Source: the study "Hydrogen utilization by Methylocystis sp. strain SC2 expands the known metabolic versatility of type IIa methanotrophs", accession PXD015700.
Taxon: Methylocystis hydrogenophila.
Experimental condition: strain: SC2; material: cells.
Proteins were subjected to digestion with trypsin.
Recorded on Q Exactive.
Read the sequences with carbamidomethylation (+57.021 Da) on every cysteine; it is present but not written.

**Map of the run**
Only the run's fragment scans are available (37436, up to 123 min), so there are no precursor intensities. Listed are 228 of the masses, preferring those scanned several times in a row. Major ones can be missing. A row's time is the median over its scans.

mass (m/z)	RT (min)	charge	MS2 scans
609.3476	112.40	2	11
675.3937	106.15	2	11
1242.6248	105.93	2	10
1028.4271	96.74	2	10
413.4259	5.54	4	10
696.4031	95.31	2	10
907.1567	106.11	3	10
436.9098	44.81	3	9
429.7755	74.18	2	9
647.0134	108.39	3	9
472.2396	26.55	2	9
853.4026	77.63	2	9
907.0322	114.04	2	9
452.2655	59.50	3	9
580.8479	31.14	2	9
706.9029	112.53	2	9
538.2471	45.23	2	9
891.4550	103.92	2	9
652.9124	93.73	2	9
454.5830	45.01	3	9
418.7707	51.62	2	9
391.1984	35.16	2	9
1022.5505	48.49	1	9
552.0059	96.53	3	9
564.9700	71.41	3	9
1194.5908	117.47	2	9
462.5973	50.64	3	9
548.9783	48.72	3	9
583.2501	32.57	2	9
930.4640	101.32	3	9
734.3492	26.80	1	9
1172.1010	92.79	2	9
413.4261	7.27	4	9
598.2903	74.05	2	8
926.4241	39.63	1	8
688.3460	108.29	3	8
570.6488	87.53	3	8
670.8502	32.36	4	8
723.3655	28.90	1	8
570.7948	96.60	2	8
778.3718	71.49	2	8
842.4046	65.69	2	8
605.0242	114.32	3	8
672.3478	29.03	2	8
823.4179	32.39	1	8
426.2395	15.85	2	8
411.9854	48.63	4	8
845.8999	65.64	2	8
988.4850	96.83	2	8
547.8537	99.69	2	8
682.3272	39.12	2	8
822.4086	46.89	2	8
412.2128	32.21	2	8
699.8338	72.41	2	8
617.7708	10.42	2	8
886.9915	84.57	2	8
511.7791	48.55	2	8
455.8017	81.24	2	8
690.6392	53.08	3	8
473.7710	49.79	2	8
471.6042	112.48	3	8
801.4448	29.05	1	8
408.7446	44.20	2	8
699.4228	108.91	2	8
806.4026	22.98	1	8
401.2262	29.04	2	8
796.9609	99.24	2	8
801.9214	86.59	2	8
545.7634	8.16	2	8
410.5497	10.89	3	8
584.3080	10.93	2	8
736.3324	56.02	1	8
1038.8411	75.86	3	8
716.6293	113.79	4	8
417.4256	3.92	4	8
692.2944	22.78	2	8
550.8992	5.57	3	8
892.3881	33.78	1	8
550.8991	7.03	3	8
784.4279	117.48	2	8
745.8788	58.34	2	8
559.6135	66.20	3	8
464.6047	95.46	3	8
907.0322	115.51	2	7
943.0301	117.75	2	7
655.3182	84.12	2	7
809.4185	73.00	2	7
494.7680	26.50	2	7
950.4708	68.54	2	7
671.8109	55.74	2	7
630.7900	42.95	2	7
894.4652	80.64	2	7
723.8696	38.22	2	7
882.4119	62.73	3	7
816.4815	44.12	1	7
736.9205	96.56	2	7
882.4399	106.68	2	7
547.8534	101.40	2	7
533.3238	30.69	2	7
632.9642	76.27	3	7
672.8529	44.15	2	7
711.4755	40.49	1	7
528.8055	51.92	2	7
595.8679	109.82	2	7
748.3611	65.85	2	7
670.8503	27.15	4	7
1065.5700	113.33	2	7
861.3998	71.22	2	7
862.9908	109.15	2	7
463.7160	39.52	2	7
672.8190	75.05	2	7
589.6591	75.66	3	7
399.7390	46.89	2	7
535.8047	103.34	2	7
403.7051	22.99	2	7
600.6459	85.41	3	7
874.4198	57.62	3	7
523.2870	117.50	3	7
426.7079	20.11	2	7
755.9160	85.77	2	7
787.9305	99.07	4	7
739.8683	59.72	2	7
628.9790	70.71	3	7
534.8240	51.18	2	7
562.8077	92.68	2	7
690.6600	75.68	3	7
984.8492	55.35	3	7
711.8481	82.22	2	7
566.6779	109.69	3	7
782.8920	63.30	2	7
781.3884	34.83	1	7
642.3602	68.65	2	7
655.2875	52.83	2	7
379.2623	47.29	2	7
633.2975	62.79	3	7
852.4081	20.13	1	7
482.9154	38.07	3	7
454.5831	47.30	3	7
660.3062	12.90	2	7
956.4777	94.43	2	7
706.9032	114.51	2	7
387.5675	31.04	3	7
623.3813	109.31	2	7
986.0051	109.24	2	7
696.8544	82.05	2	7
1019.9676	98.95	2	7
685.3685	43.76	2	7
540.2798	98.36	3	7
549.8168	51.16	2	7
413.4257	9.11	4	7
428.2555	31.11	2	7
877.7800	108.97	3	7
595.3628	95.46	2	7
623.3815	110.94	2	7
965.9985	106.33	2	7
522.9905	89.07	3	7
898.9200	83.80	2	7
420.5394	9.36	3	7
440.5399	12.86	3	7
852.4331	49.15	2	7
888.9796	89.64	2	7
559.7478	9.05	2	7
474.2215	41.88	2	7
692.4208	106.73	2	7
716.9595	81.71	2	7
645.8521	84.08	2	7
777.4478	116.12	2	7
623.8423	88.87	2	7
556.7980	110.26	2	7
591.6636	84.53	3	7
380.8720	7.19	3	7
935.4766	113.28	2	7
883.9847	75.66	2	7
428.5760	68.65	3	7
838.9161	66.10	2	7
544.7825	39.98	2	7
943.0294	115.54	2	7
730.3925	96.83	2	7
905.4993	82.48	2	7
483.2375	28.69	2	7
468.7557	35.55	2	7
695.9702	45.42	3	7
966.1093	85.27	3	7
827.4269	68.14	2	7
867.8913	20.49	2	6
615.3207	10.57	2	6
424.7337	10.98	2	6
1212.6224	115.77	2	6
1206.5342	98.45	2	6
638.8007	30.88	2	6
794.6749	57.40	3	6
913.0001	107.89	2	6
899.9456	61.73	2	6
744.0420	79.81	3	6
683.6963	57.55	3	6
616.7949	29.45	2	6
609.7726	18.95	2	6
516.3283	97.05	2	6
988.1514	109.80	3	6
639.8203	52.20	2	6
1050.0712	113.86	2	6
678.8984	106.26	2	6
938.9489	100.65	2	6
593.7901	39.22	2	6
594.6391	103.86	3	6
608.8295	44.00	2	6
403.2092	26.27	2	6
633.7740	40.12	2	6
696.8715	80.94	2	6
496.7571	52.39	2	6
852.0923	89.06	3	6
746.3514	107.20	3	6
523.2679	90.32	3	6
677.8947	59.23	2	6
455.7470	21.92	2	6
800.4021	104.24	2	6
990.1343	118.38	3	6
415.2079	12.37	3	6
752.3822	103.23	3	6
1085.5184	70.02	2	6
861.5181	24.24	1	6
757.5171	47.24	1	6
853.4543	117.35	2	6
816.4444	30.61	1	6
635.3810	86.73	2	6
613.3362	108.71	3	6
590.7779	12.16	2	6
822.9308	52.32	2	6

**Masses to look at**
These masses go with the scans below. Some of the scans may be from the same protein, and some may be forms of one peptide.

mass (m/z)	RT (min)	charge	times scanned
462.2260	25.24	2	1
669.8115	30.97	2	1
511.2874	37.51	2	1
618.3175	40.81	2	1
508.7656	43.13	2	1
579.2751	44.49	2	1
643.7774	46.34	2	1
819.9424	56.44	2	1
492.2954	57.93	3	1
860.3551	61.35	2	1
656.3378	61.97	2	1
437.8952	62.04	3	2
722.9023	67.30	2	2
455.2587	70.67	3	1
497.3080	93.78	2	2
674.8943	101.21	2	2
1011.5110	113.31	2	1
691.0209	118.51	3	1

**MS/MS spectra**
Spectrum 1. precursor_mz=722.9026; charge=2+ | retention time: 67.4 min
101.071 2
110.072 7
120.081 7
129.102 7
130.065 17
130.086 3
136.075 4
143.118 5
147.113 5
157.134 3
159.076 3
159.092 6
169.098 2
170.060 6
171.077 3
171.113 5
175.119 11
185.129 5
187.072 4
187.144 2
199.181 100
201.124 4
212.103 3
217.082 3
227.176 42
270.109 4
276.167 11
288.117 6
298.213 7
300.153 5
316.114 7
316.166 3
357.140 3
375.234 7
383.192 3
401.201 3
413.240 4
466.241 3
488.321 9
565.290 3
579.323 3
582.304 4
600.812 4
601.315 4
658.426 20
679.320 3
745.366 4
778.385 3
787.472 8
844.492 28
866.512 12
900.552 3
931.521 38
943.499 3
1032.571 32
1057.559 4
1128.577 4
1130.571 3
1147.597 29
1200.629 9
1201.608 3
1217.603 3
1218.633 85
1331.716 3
Top hit: LIADTSGEGLLVTR [99%]
Source protein: histidine kinase (EHO51_04745, A0A3G8M465, Methylocystis rosea)
Fragment ions: 143.118 = internal GL-28 | 157.134 = internal IA-28 | 159.076 = internal AD-28 | 171.113 = internal GL | 175.119 = y1 | 185.129 = internal IA | 187.072 = internal AD | 199.181 = a2 | 201.124 = internal VT | 217.082 = internal DT | 227.176 = b2 | 270.109 = internal ADT-18 | 276.167 = y2 | 288.117 = internal ADT | 298.213 = b3 | 300.153 = internal IAD | 375.234 = y3 | 401.201 = internal IADT | 413.240 = b4 | 488.321 = y4 | 600.812 = y12-18^2+ | 601.315 = b6 | 658.426 = y6 | 787.472 = y7 | 844.492 = y8 | 931.521 = y9 | 1032.571 = y10 | 1130.571 = y11-17 | 1147.597 = y11 | 1200.629 = y12-18 | 1201.608 = y12-17 | 1218.633 = y12 | 1331.716 = y13

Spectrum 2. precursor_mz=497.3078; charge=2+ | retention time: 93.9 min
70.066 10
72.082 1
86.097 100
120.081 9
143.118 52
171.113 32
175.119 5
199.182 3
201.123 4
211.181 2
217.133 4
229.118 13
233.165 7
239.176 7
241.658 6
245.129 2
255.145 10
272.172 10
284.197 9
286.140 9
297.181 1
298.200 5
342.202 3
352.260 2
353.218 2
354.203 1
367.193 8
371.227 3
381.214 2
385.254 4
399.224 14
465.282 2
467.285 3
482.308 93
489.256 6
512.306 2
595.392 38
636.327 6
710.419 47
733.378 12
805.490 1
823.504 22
Top hit: GLLDLPLPR [99%]
Source protein: Bifunctional folylpolyglutamate synthase/dihydrofolate synthase (F7D13_12625, A0ABX6EJ57, Methylocystis rosea)
Fragment ions: 70.066 = imm(P) | 86.097 = imm(L/I) | 143.118 = a2 | 171.113 = b2 | 175.119 = y1 | 201.123 = internal LD-28 | 229.118 = internal LD | 241.658 = y4^2+ | 255.145 = y2-17 | 272.172 = y2 | 284.197 = b3 | 298.200 = y5^2+ | 342.202 = internal LLD | 371.227 = a4 | 381.214 = b4-18 | 385.254 = y3 | 399.224 = b4 | 465.282 = y4-17 | 482.308 = y4 | 512.306 = b5 | 595.392 = y5 | 710.419 = y6 | 805.490 = y7-18 | 823.504 = y7

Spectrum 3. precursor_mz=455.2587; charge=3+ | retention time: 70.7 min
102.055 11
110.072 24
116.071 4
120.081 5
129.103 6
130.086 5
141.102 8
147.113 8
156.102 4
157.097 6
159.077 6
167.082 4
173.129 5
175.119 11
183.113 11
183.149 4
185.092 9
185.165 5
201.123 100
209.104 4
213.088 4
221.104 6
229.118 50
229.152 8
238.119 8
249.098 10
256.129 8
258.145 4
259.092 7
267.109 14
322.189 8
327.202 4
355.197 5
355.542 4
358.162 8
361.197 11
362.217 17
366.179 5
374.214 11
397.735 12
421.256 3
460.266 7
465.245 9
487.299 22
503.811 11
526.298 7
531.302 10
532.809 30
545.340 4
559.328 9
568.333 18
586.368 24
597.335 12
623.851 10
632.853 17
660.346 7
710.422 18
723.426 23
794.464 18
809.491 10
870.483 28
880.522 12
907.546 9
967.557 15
Top hit: VEEVLAHVLGAAR [99%]
Source protein: chorismate mutase (F7D13_15440, A0ABX6ELV2, Methylocystis rosea)
Fragment ions: 102.055 = imm(E) | 110.072 = imm(H) | 175.119 = y1 | 201.123 = a2 | 209.104 = internal AH | 229.118 = b2 | 259.092 = internal EE | 322.189 = internal LAH | 358.162 = b3 | 362.217 = y7^2+ | 374.214 = y4 | 397.735 = y8^2+ | 421.256 = internal VLAH | 487.299 = y5 | 503.811 = y10^2+ | 559.328 = y11-18^2+ | 568.333 = y11^2+ | 586.368 = y6 | 623.851 = y12-18^2+ | 632.853 = y12^2+ | 723.426 = y7 | 794.464 = y8 | 907.546 = y9

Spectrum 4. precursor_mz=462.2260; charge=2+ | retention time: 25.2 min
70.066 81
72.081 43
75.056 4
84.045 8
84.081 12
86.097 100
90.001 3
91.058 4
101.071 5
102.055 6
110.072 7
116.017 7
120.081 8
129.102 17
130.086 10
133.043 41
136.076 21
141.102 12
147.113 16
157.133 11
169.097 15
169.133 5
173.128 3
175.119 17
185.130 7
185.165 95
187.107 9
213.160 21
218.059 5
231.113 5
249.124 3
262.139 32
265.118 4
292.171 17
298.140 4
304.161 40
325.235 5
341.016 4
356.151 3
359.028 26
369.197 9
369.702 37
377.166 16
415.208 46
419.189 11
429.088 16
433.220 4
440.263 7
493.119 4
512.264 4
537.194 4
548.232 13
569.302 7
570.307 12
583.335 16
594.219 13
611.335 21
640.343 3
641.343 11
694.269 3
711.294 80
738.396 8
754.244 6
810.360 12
Top hit: LVYEDER [99%]
Source protein: Bifunctional folylpolyglutamate synthase/dihydrofolate synthase (F7D13_12625, A0ABX6EJ57, Methylocystis rosea)
Fragment ions: 72.081 = imm(V) | 84.045 = imm(E-18) | 86.097 = imm(L/I) | 102.055 = imm(E) | 136.076 = imm(Y) | 175.119 = y1 | 185.165 = a2 | 213.160 = b2 | 304.161 = y2 | 356.151 = y5^2+ | 419.189 = y3 | 548.232 = y4 | 694.269 = y5-17 | 711.294 = y5 | 810.360 = y6

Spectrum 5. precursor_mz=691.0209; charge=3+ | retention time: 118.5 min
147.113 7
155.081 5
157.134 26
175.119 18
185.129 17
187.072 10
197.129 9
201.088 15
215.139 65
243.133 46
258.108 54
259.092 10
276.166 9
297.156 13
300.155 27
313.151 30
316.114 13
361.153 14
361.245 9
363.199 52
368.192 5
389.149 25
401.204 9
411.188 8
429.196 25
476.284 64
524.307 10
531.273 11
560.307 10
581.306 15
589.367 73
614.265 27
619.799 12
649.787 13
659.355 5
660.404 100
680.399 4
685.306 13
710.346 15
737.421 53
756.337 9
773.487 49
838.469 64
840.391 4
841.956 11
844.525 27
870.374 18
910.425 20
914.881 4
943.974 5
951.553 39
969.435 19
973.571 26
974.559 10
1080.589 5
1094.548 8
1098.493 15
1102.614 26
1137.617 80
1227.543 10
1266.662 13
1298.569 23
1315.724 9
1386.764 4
Top hit: AEGMPGAAAGGVEEALALLSTR [99%]
Source protein: Bifunctional folylpolyglutamate synthase/dihydrofolate synthase (F7D13_12625, A0ABX6EJ57, Methylocystis rosea)
Fragment ions: 155.081 = internal PG | 157.134 = internal AL-28 | 175.119 = y1 | 185.129 = internal AL | 187.072 = internal EG | 201.088 = b2 | 258.108 = b3 | 259.092 = internal EE | 276.166 = y2 | 297.156 = internal PGAA | 361.153 = a4 | 363.199 = y3 | 368.192 = internal PGAAA | 389.149 = b4 | 476.284 = y4 | 589.367 = y5 | 614.265 = b7 | 660.404 = y6 | 685.306 = b8 | 756.337 = b9 | 773.487 = y7 | 841.956 = y18^2+ | 844.525 = y8 | 870.374 = b11 | 969.435 = b12 | 973.571 = y9 | 1098.493 = b13 | 1102.614 = y10 | 1227.543 = b14 | 1298.569 = b15 | 1315.724 = y13 | 1386.764 = y14
Further peaks fit a co-eluting peptide: LEGELTGGVYTLK, 2+, precursor 690.37. Ions: 147.113 = y1 | 243.133 = b2 | 300.155 = b3 | 361.245 = y3 | 429.196 = b4 | 524.307 = y4 | 680.399 = y6 | 737.421 = y7 | 838.469 = y8 | 951.553 = y9 | 1080.589 = y10 | 1137.617 = y11 | 1266.662 = y12

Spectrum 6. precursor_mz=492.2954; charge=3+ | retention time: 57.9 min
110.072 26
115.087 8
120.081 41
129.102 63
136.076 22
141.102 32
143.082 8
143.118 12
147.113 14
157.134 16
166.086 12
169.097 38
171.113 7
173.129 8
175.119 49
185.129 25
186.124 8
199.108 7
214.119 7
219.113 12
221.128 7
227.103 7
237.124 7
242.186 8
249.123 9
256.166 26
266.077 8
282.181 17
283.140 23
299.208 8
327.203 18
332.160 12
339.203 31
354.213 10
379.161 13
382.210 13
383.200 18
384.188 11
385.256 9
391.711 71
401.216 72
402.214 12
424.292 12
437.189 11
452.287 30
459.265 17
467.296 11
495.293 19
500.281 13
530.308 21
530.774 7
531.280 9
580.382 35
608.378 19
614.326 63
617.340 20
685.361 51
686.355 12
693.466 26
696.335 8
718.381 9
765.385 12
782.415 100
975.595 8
Top hit: IKPALGLPANVPER [65%]; or IKPALGIPANVPER [35%]
I/L variants: identical fragment masses.
Source protein: chorismate mutase (F7D13_15440, A0ABX6ELV2, Methylocystis rosea)
Fragment ions for the first candidate: 141.102 = internal PA-28 | 143.118 = internal LG-28 | 157.134 = internal AL-28 | 169.097 = internal PA | 171.113 = internal LG | 175.119 = y1 | 185.129 = internal AL | 186.124 = internal NV-28 | 199.108 = internal PE-28 | 214.119 = internal NV | 227.103 = internal PE | 242.186 = b2 | 282.181 = b6-17^2+ | 283.140 = internal PAN | 339.203 = internal PALG | 382.210 = internal PANV | 383.200 = y3-18 | 384.188 = y3-17 | 391.711 = y7^2+ | 401.216 = y3 | 452.287 = internal PALGL | 500.281 = y4 | 580.382 = b6 | 614.326 = y5 | 685.361 = y6 | 693.466 = b7 | 765.385 = y7-17 | 782.415 = y7 | 975.595 = b10

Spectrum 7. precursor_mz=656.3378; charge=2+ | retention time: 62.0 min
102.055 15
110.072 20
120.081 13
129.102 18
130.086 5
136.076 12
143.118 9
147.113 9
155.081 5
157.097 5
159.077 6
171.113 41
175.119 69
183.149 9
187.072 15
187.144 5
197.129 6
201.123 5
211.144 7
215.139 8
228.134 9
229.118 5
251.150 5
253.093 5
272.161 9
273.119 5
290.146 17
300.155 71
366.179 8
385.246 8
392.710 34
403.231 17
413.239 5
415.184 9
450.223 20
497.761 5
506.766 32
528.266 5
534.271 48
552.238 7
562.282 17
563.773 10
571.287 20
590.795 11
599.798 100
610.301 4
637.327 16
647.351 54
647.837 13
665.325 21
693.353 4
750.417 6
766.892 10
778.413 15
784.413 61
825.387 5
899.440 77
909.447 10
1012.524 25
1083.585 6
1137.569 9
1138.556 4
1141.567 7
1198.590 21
Top hit: IGEIDHLMIDR [99%]
Source protein: PRC-barrel domain containing protein (F7D13_01915, A0ABX6EFZ4, Methylocystis rosea)
Fragment ions: 102.055 = imm(E) | 110.072 = imm(H) | 143.118 = a2 | 159.077 = internal GE-28 | 171.113 = b2 | 175.119 = y1 | 187.072 = internal GE | 201.123 = internal ID-28 | 229.118 = internal ID | 251.150 = internal HL | 253.093 = internal DH | 272.161 = a3 | 273.119 = y2-17 | 290.146 = y2 | 300.155 = b3 | 366.179 = internal IDH | 385.246 = a4 | 392.710 = y6^2+ | 403.231 = y3 | 413.239 = b4 | 415.184 = internal GEID | 450.223 = y7^2+ | 497.761 = y8-18^2+ | 506.766 = y8^2+ | 528.266 = b5 | 534.271 = y4 | 562.282 = y9-18^2+ | 571.287 = y9^2+ | 590.795 = y10-18^2+ | 599.798 = y10^2+ | 637.327 = a6 | 647.351 = y5 | 665.325 = b6 | 750.417 = a7 | 778.413 = b7 | 784.413 = y6 | 899.440 = y7 | 909.447 = b8 | 1012.524 = y8 | 1137.569 = b10 | 1141.567 = y9 | 1198.590 = y10

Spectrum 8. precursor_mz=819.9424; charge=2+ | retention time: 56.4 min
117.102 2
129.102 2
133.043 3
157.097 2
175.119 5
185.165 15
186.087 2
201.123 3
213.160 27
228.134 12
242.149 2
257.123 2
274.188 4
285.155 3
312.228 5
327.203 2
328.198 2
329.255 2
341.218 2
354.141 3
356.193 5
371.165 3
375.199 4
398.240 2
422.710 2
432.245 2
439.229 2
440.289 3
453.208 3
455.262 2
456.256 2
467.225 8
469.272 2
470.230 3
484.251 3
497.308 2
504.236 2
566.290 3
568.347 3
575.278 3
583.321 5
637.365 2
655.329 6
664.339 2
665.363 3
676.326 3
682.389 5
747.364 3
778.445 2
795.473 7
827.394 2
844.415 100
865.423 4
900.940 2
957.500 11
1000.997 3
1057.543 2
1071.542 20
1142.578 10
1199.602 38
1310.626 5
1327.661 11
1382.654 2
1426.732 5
Top hit: LVVQGANIPATAEAER [99%]
Source protein: Glutamate dehydrogenase (EHO51_11165, A0A3G8M5K5, Methylocystis rosea)
Fragment ions: 175.119 = y1 | 185.165 = a2 | 186.087 = internal QG | 213.160 = b2 | 228.134 = internal VQ | 257.123 = internal QGA | 285.155 = internal VQG | 312.228 = b3 | 327.203 = internal VVQ | 356.193 = internal VQGA | 371.165 = internal QGAN | 375.199 = y3 | 422.710 = y8^2+ | 440.289 = b4 | 497.308 = b5 | 504.236 = y4 | 568.347 = b6 | 575.278 = y5 | 655.329 = y13-18^2+ | 664.339 = y13^2+ | 665.363 = b7-17 | 676.326 = y6 | 682.389 = b7 | 747.364 = y7 | 778.445 = b8-17 | 795.473 = b8 | 827.394 = y8-17 | 844.415 = y8 | 957.500 = y9 | 1071.542 = y10 | 1142.578 = y11 | 1199.602 = y12 | 1310.626 = y13-17 | 1327.661 = y13 | 1426.732 = y14

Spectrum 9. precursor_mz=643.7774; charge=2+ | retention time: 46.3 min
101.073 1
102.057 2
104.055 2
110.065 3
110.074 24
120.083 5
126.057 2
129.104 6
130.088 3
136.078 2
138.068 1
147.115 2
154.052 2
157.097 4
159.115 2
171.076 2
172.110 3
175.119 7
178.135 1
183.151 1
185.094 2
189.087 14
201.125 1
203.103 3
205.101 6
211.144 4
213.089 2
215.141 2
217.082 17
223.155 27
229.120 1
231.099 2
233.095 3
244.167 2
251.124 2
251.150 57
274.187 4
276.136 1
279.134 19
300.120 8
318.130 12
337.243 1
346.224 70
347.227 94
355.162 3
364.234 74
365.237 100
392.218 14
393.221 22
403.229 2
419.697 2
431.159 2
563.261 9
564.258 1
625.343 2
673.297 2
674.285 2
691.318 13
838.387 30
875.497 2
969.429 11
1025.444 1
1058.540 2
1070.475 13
Top hit: SETMFQCEVR [99%]
Source protein: DUF1190 domain-containing protein (F7D13_14655, A0ABX6EKY8, Methylocystis rosea)
Fragment ions: 104.055 = imm(M) | 120.083 = imm(F) | 175.119 = y1 | 189.087 = a2 | 217.082 = b2 | 274.187 = y2 | 300.120 = b3-18 | 318.130 = b3 | 403.229 = y3 | 419.697 = y6^2+ | 431.159 = b4-18 | 563.261 = y4 | 691.318 = y5 | 838.387 = y6 | 969.429 = y7 | 1070.475 = y8

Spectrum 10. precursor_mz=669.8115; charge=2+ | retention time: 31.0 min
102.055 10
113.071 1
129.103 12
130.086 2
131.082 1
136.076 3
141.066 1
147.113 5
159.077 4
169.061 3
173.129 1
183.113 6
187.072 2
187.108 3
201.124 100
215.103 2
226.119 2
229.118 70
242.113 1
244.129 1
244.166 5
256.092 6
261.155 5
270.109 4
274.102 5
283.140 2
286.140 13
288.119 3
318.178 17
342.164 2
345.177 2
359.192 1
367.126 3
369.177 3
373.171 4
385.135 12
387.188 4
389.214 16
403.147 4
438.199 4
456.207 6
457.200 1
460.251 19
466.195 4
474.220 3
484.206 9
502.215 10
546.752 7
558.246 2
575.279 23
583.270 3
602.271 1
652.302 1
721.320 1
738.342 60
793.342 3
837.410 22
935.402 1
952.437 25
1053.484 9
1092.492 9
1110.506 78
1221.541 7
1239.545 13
Top hit: VEGTDVYDAAGNK [99%]
Source protein: PRC-barrel domain containing protein (F7D13_01915, A0ABX6EFZ4, Methylocystis rosea)
Fragment ions: 102.055 = imm(E) | 129.103 = y1-18 | 130.086 = y1-17 | 131.082 = internal GT-28 | 136.076 = imm(Y) | 141.066 = internal GT-18 | 147.113 = y1 | 159.077 = internal GT | 169.061 = internal EG-18 | 187.072 = internal EG | 187.108 = internal DV-28 | 201.124 = a2 | 215.103 = internal DV | 229.118 = b2 | 244.129 = y2-17 | 256.092 = internal GTD-18 | 261.155 = y2 | 270.109 = internal EGT-18 | 274.102 = internal GTD | 286.140 = b3 | 288.119 = internal EGT | 318.178 = y3 | 359.192 = a4 | 369.177 = b4-18 | 373.171 = internal GTDV | 387.188 = b4 | 389.214 = y4 | 403.147 = internal EGTD | 460.251 = y5 | 474.220 = a5 | 484.206 = b5-18 | 502.215 = b5 | 546.752 = y11-18^2+ | 558.246 = y6-17 | 575.279 = y6 | 583.270 = b6-18 | 721.320 = y7-17 | 738.342 = y7 | 837.410 = y8 | 935.402 = y9-17 | 952.437 = y9 | 1053.484 = y10 | 1092.492 = y11-18 | 1110.506 = y11 | 1221.541 = y12-18 | 1239.545 = y12

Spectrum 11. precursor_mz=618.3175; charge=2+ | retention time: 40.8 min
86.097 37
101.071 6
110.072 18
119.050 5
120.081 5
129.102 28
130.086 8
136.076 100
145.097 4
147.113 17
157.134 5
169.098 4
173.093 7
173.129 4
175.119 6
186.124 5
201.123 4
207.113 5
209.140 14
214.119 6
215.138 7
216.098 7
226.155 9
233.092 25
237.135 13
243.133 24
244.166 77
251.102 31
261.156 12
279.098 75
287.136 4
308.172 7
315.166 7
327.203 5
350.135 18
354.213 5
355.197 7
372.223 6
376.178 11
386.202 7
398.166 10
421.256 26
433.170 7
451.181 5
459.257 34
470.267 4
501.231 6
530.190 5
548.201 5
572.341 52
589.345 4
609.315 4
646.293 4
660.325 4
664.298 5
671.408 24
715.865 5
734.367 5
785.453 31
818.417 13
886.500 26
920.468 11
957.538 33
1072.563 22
Top hit: YDATNVISQPK [99%]
Source protein: Bifunctional folylpolyglutamate synthase/dihydrofolate synthase (F7D13_12625, A0ABX6EJ57, Methylocystis rosea)
Fragment ions: 86.097 = imm(L/I) | 101.071 = imm(Q) | 129.102 = y1-18 | 130.086 = y1-17 | 136.076 = imm(Y) | 145.097 = internal AT-28 | 147.113 = y1 | 173.093 = internal AT | 173.129 = internal IS-28 | 186.124 = internal NV-28 | 201.123 = internal IS | 214.119 = internal NV | 216.098 = internal TN | 226.155 = y2-18 | 244.166 = y2 | 251.102 = a2 | 279.098 = b2 | 287.136 = internal ATN | 315.166 = internal TNV | 327.203 = y6-18^2+ | 350.135 = b3 | 354.213 = y3-18 | 355.197 = y3-17 | 372.223 = y3 | 386.202 = internal ATNV | 433.170 = b4-18 | 451.181 = b4 | 459.257 = y4 | 470.267 = y9-18^2+ | 548.201 = b5-17 | 572.341 = y5 | 609.315 = prec-18^2+ | 664.298 = b6 | 671.408 = y6 | 785.453 = y7 | 886.500 = y8 | 957.538 = y9 | 1072.563 = y10

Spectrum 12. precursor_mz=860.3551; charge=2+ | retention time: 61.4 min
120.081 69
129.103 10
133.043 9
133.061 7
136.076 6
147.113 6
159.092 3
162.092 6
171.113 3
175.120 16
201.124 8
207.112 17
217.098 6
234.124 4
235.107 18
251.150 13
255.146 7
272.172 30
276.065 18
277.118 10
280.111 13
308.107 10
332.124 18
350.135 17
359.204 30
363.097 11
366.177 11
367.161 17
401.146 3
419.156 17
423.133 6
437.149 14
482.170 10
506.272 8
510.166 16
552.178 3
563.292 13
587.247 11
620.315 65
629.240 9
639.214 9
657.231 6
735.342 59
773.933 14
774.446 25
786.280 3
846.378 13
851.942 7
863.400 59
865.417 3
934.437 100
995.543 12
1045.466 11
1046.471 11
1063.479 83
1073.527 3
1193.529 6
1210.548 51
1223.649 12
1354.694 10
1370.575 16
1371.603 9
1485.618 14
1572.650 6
Top hit: FSDCFEAQDGGFSPR [99%]
Source protein: DUF1190 domain-containing protein (F7D13_14655, A0ABX6EKY8, Methylocystis rosea)
Fragment ions: 120.081 = imm(F) | 133.043 = imm(C(cam)) | 175.120 = y1 | 207.112 = a2 | 217.098 = b2-18 | 235.107 = b2 | 255.146 = y2-17 | 272.172 = y2 | 276.065 = internal DC | 277.118 = internal FE | 280.111 = internal CF-28 | 308.107 = internal CF | 332.124 = b3-18 | 350.135 = b3 | 359.204 = y3 | 363.097 = internal SDC | 423.133 = internal DCF | 437.149 = internal CFE | 482.170 = a4 | 506.272 = y4 | 510.166 = b4 | 552.178 = internal DCFE | 563.292 = y5 | 620.315 = y6 | 629.240 = a5 | 657.231 = b5 | 735.342 = y7 | 786.280 = b6 | 846.378 = y8-17 | 863.400 = y8 | 934.437 = y9 | 1045.466 = y10-18 | 1046.471 = y10-18 M+1 | 1063.479 = y10 | 1193.529 = y11-17 | 1210.548 = y11 | 1370.575 = y12 | 1485.618 = y13 | 1572.650 = y14

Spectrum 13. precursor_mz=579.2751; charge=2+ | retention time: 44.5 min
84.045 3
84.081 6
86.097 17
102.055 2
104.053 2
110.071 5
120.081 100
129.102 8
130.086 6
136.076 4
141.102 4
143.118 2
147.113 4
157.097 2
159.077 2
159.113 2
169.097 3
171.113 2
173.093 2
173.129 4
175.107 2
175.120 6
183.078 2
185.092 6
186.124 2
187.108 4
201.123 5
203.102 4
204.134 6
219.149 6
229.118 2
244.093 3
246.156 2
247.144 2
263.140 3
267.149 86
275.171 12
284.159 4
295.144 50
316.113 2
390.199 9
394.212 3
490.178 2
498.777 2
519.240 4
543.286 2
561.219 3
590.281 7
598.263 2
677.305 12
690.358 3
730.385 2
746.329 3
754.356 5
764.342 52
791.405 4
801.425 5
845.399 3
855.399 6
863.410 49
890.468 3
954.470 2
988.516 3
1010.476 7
Top hit: FFVSSAEDAGK [99%]
Source protein: histidine kinase (EHO51_04745, A0A3G8M465, Methylocystis rosea)
Fragment ions: 84.045 = imm(E-18) | 84.081 = imm(K-17) | 102.055 = imm(E) | 120.081 = imm(F) | 129.102 = y1-18 | 130.086 = y1-17 | 147.113 = y1 | 159.077 = internal SA | 186.124 = y2-18 | 187.108 = y2-17 | 204.134 = y2 | 219.149 = internal FV-28 | 244.093 = internal DAG | 247.144 = internal FV | 267.149 = a2 | 275.171 = y3 | 295.144 = b2 | 316.113 = internal AED | 390.199 = y4 | 394.212 = b3 | 519.240 = y5 | 590.281 = y6 | 677.305 = y7 | 746.329 = y8-18 | 764.342 = y8 | 845.399 = y9-18 | 863.410 = y9 | 1010.476 = y10

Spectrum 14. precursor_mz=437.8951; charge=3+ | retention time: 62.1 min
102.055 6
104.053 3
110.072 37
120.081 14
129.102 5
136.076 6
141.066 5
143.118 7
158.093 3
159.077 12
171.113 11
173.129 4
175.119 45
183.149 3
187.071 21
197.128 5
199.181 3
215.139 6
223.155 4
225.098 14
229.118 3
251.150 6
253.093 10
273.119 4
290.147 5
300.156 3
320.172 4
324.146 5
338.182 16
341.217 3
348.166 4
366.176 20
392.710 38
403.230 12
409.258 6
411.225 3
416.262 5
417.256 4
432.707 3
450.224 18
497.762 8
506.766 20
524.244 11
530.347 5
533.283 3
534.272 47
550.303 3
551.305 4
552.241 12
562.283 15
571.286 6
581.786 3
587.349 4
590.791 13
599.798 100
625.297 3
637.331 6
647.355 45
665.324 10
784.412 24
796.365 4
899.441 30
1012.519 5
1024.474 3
Same neutral mass as scan 7, in a different charge state and at about the same time. The peaks in common include scan 7's y6, y6^2+, y7, y7^2+, y8, y8^2+, y9^2+ and y10^2+.
Top hit: IGEIDHLMIDR [99%]
Source protein: PRC-barrel domain containing protein (F7D13_01915, A0ABX6EFZ4, Methylocystis rosea)
Fragment ions: 102.055 = imm(E) | 104.053 = imm(M) | 110.072 = imm(H) | 143.118 = a2 | 158.093 = y1-17 | 159.077 = internal GE-28 | 171.113 = b2 | 175.119 = y1 | 187.071 = internal GE | 223.155 = internal HL-28 | 225.098 = internal DH-28 | 229.118 = internal ID | 251.150 = internal HL | 253.093 = internal DH | 273.119 = y2-17 | 290.147 = y2 | 300.156 = b3 | 338.182 = y8^3+ | 366.176 = internal IDH | 392.710 = y6^2+ | 403.230 = y3 | 450.224 = y7^2+ | 497.762 = y8-18^2+ | 506.766 = y8^2+ | 534.272 = y4 | 562.283 = y9-18^2+ | 571.286 = y9^2+ | 590.791 = y10-18^2+ | 599.798 = y10^2+ | 637.331 = a6 | 647.355 = y5 | 665.324 = b6 | 784.412 = y6 | 899.441 = y7 | 1012.519 = y8

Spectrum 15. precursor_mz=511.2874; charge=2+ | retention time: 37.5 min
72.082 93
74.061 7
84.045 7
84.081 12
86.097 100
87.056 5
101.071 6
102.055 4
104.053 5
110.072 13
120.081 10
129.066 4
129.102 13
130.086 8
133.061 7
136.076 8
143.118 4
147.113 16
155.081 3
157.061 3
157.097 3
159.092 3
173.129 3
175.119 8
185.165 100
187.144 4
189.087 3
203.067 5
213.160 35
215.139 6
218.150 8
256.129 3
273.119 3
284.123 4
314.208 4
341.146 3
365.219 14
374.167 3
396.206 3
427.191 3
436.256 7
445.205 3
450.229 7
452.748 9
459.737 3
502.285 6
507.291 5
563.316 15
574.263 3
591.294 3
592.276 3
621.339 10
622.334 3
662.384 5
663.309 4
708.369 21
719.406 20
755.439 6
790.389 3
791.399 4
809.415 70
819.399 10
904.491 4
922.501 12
Top hit: VLTSNAAFAK [99%]
Source protein: histidine kinase (EHO51_04745, A0A3G8M465, Methylocystis rosea)
Fragment ions: 72.082 = imm(V) | 74.061 = imm(T) | 84.081 = imm(K-17) | 86.097 = imm(L/I) | 87.056 = imm(N) | 120.081 = imm(F) | 129.102 = y1-18 | 130.086 = y1-17 | 147.113 = y1 | 185.165 = a2 | 187.144 = internal LT-28 | 189.087 = internal TS | 213.160 = b2 | 215.139 = internal LT | 218.150 = y2 | 273.119 = internal SNA | 314.208 = b3 | 365.219 = y3 | 374.167 = internal TSNA | 396.206 = y8-18^2+ | 436.256 = y4 | 452.748 = y9-18^2+ | 502.285 = prec-18^2+ | 507.291 = y5 | 621.339 = y6 | 708.369 = y7 | 791.399 = y8-18 | 809.415 = y8 | 904.491 = y9-18 | 922.501 = y9

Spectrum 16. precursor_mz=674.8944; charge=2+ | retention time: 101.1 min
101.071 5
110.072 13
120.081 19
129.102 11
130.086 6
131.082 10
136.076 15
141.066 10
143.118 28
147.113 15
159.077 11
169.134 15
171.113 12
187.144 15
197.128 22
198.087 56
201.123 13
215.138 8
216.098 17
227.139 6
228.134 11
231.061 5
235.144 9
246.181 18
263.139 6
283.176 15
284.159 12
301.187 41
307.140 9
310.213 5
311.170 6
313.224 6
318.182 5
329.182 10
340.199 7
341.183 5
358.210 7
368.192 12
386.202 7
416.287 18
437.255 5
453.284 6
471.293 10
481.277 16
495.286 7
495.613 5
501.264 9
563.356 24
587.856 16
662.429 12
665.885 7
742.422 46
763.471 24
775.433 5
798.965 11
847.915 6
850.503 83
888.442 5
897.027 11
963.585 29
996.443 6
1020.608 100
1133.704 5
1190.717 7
Top hit: GTGLGLSTVFGIVK [99%]
Source protein: histidine kinase (EHO51_04745, A0A3G8M465, Methylocystis rosea)
Fragment ions: 120.081 = imm(F) | 129.102 = y1-18 | 130.086 = y1-17 | 131.082 = a2 | 141.066 = b2-18 | 143.118 = internal GL-28 | 147.113 = y1 | 159.077 = b2 | 171.113 = internal GL | 198.087 = b3-18 | 201.123 = internal LS | 216.098 = b3 | 228.134 = internal GLG | 246.181 = y2 | 301.187 = a4 | 311.170 = b4-18 | 318.182 = internal FGI | 329.182 = b4 | 358.210 = a5 | 368.192 = b5-18 | 386.202 = b5 | 416.287 = y4 | 481.277 = b6-18 | 563.356 = y5 | 662.429 = y6 | 665.885 = prec-18^2+ | 763.471 = y7 | 850.503 = y8 | 963.585 = y9 | 1020.608 = y10 | 1190.717 = y12

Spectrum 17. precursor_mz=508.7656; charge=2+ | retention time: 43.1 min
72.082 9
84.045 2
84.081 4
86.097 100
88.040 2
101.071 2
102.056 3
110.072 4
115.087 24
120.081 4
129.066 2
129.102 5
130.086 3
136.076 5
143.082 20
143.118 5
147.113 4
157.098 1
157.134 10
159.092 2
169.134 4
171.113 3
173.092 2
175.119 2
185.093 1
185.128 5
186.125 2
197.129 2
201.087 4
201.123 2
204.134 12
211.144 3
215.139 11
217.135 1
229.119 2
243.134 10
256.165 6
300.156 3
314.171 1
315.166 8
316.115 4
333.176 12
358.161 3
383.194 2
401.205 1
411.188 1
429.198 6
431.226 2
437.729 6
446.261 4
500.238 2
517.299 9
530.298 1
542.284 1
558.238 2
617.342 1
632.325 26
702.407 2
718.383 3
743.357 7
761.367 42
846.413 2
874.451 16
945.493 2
Top hit: AAIEDAIEGK [99%]
Source protein: histidine kinase (EHO51_04745, A0A3G8M465, Methylocystis rosea)
Fragment ions: 84.045 = imm(E-18) | 84.081 = imm(K-17) | 86.097 = imm(L/I) | 88.040 = imm(D) | 102.056 = imm(E) | 115.087 = a2 | 129.102 = y1-18 | 130.086 = y1-17 | 143.082 = b2 | 147.113 = y1 | 157.134 = internal AI-28 | 185.128 = internal AI | 186.125 = y2-18 | 204.134 = y2 | 215.139 = internal IE-28 | 243.134 = internal IE | 256.165 = b3 | 300.156 = internal DAI | 314.171 = internal AIE | 315.166 = y3-18 | 316.115 = internal EDA | 333.176 = y3 | 358.161 = internal IED | 429.198 = internal AIED | 437.729 = y8^2+ | 446.261 = y4 | 500.238 = b5 | 517.299 = y5 | 632.325 = y6 | 743.357 = y7-18 | 761.367 = y7 | 874.451 = y8 | 945.493 = y9

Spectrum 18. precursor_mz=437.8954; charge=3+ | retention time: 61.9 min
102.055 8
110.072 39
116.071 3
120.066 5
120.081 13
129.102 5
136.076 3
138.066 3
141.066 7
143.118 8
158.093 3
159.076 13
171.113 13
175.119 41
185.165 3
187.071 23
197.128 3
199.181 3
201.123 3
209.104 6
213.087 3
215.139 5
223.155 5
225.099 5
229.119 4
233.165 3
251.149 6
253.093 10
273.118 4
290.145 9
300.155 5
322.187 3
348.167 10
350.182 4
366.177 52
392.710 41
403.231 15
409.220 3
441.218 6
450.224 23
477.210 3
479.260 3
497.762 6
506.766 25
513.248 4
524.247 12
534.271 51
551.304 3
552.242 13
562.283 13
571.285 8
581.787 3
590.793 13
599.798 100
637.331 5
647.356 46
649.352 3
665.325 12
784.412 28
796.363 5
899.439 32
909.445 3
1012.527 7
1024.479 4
The same precursor as scan 14 and at about the same time. The peaks in common include that scan's y6, y6^2+, y7, y7^2+, y8, y8^2+, y9^2+ and y10^2+.
Top hit: IGEIDHLMIDR [99%]
Source protein: PRC-barrel domain containing protein (F7D13_01915, A0ABX6EFZ4, Methylocystis rosea)
Fragment ions: 102.055 = imm(E) | 110.072 = imm(H) | 143.118 = a2 | 158.093 = y1-17 | 159.076 = internal GE-28 | 171.113 = b2 | 175.119 = y1 | 187.071 = internal GE | 201.123 = internal ID-28 | 223.155 = internal HL-28 | 225.099 = internal DH-28 | 229.119 = internal ID | 251.149 = internal HL | 253.093 = internal DH | 273.118 = y2-17 | 290.145 = y2 | 300.155 = b3 | 366.177 = internal IDH | 392.710 = y6^2+ | 403.231 = y3 | 441.218 = y7-18^2+ | 450.224 = y7^2+ | 479.260 = internal IDHL | 497.762 = y8-18^2+ | 506.766 = y8^2+ | 534.271 = y4 | 562.283 = y9-18^2+ | 571.285 = y9^2+ | 590.793 = y10-18^2+ | 599.798 = y10^2+ | 637.331 = a6 | 647.356 = y5 | 665.325 = b6 | 784.412 = y6 | 899.439 = y7 | 909.445 = b8 | 1012.527 = y8

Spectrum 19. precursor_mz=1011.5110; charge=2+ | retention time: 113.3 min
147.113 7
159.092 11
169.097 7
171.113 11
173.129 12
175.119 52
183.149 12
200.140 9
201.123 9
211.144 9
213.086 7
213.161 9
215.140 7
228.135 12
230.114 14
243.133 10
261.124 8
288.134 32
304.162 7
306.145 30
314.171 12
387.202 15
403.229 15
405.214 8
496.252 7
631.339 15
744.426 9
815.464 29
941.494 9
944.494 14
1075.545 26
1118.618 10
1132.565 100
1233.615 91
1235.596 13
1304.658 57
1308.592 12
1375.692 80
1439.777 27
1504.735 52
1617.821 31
Top hit: GFTVLEAATGMEALEVVER [99%]
Source protein: histidine kinase (EHO51_04745, A0A3G8M465, Methylocystis rosea)
Fragment ions: 173.129 = internal TV-28 | 175.119 = y1 | 201.123 = internal TV | 213.161 = internal VL | 215.140 = internal LE-28 | 230.114 = internal ATG | 243.133 = internal LE | 288.134 = b3-18 | 304.162 = y2 | 306.145 = b3 | 314.171 = internal LEA | 387.202 = b4-18 | 403.229 = y3 | 405.214 = b4 | 631.339 = y5 | 744.426 = y6 | 815.464 = y7 | 1075.545 = y9 | 1132.565 = y10 | 1233.615 = y11 | 1304.658 = y12 | 1375.692 = y13 | 1504.735 = y14 | 1617.821 = y15

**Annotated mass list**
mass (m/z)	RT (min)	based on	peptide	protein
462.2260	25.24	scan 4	LVYEDER	Bifunctional folylpolyglutamate synthase/dihydrofolate synthase (A0ABX6EJ57)
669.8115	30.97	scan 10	VEGTDVYDAAGNK	PRC-barrel domain containing protein (A0ABX6EFZ4)
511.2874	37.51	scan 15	VLTSNAAFAK	histidine kinase (A0A3G8M465)
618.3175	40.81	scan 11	YDATNVISQPK	Bifunctional folylpolyglutamate synthase/dihydrofolate synthase (A0ABX6EJ57)
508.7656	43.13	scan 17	AAIEDAIEGK	histidine kinase (A0A3G8M465)
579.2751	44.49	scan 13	FFVSSAEDAGK	histidine kinase (A0A3G8M465)
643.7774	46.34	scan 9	SETMFQCEVR	DUF1190 domain-containing protein (A0ABX6EKY8)
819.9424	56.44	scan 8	LVVQGANIPATAEAER	Glutamate dehydrogenase (A0A3G8M5K5)
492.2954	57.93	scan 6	IKPALGLPANVPER (I or L uncertain)	chorismate mutase (A0ABX6ELV2)
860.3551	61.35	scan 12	FSDCFEAQDGGFSPR	DUF1190 domain-containing protein (A0ABX6EKY8)
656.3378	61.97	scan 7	IGEIDHLMIDR	PRC-barrel domain containing protein (A0ABX6EFZ4)
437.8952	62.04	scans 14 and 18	IGEIDHLMIDR	PRC-barrel domain containing protein (A0ABX6EFZ4)
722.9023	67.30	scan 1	LIADTSGEGLLVTR	histidine kinase (A0A3G8M465)
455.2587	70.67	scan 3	VEEVLAHVLGAAR	chorismate mutase (A0ABX6ELV2)
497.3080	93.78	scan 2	GLLDLPLPR	Bifunctional folylpolyglutamate synthase/dihydrofolate synthase (A0ABX6EJ57)
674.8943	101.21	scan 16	GTGLGLSTVFGIVK	histidine kinase (A0A3G8M465)
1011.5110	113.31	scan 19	GFTVLEAATGMEALEVVER	histidine kinase (A0A3G8M465)
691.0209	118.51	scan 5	AEGMPGAAAGGVEEALALLSTR	Bifunctional folylpolyglutamate synthase/dihydrofolate synthase (A0ABX6EJ57)

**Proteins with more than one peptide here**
- Scans 1, 13, 15, 16, 17 and 19: 6 peptides of histidine kinase (EHO51_04745, A0A3G8M465, Methylocystis rosea). These scans cover residues 85-98, 358-367, 400-409, 433-443, 663-676 and 748-766 of its 842 residues.
- Scans 2, 4, 5 and 11: 4 peptides of Bifunctional folylpolyglutamate synthase/dihydrofolate synthase (F7D13_12625, A0ABX6EJ57, Methylocystis rosea). These scans cover residues 149-159, 235-250 and 388-409 of its 438 residues.
- Scans 3 and 6: 2 peptides of chorismate mutase (F7D13_15440, A0ABX6ELV2, Methylocystis rosea). These scans cover residues 53-79 of its 126 residues.
- Scans 7, 10, 14 and 18: 2 peptides of PRC-barrel domain containing protein (F7D13_01915, A0ABX6EFZ4, Methylocystis rosea). These scans cover residues 16-39 of its 130 residues.
- Scans 9 and 12: 2 peptides of DUF1190 domain-containing protein (F7D13_14655, A0ABX6EKY8, Methylocystis rosea). These scans cover residues 69-93 of its 130 residues.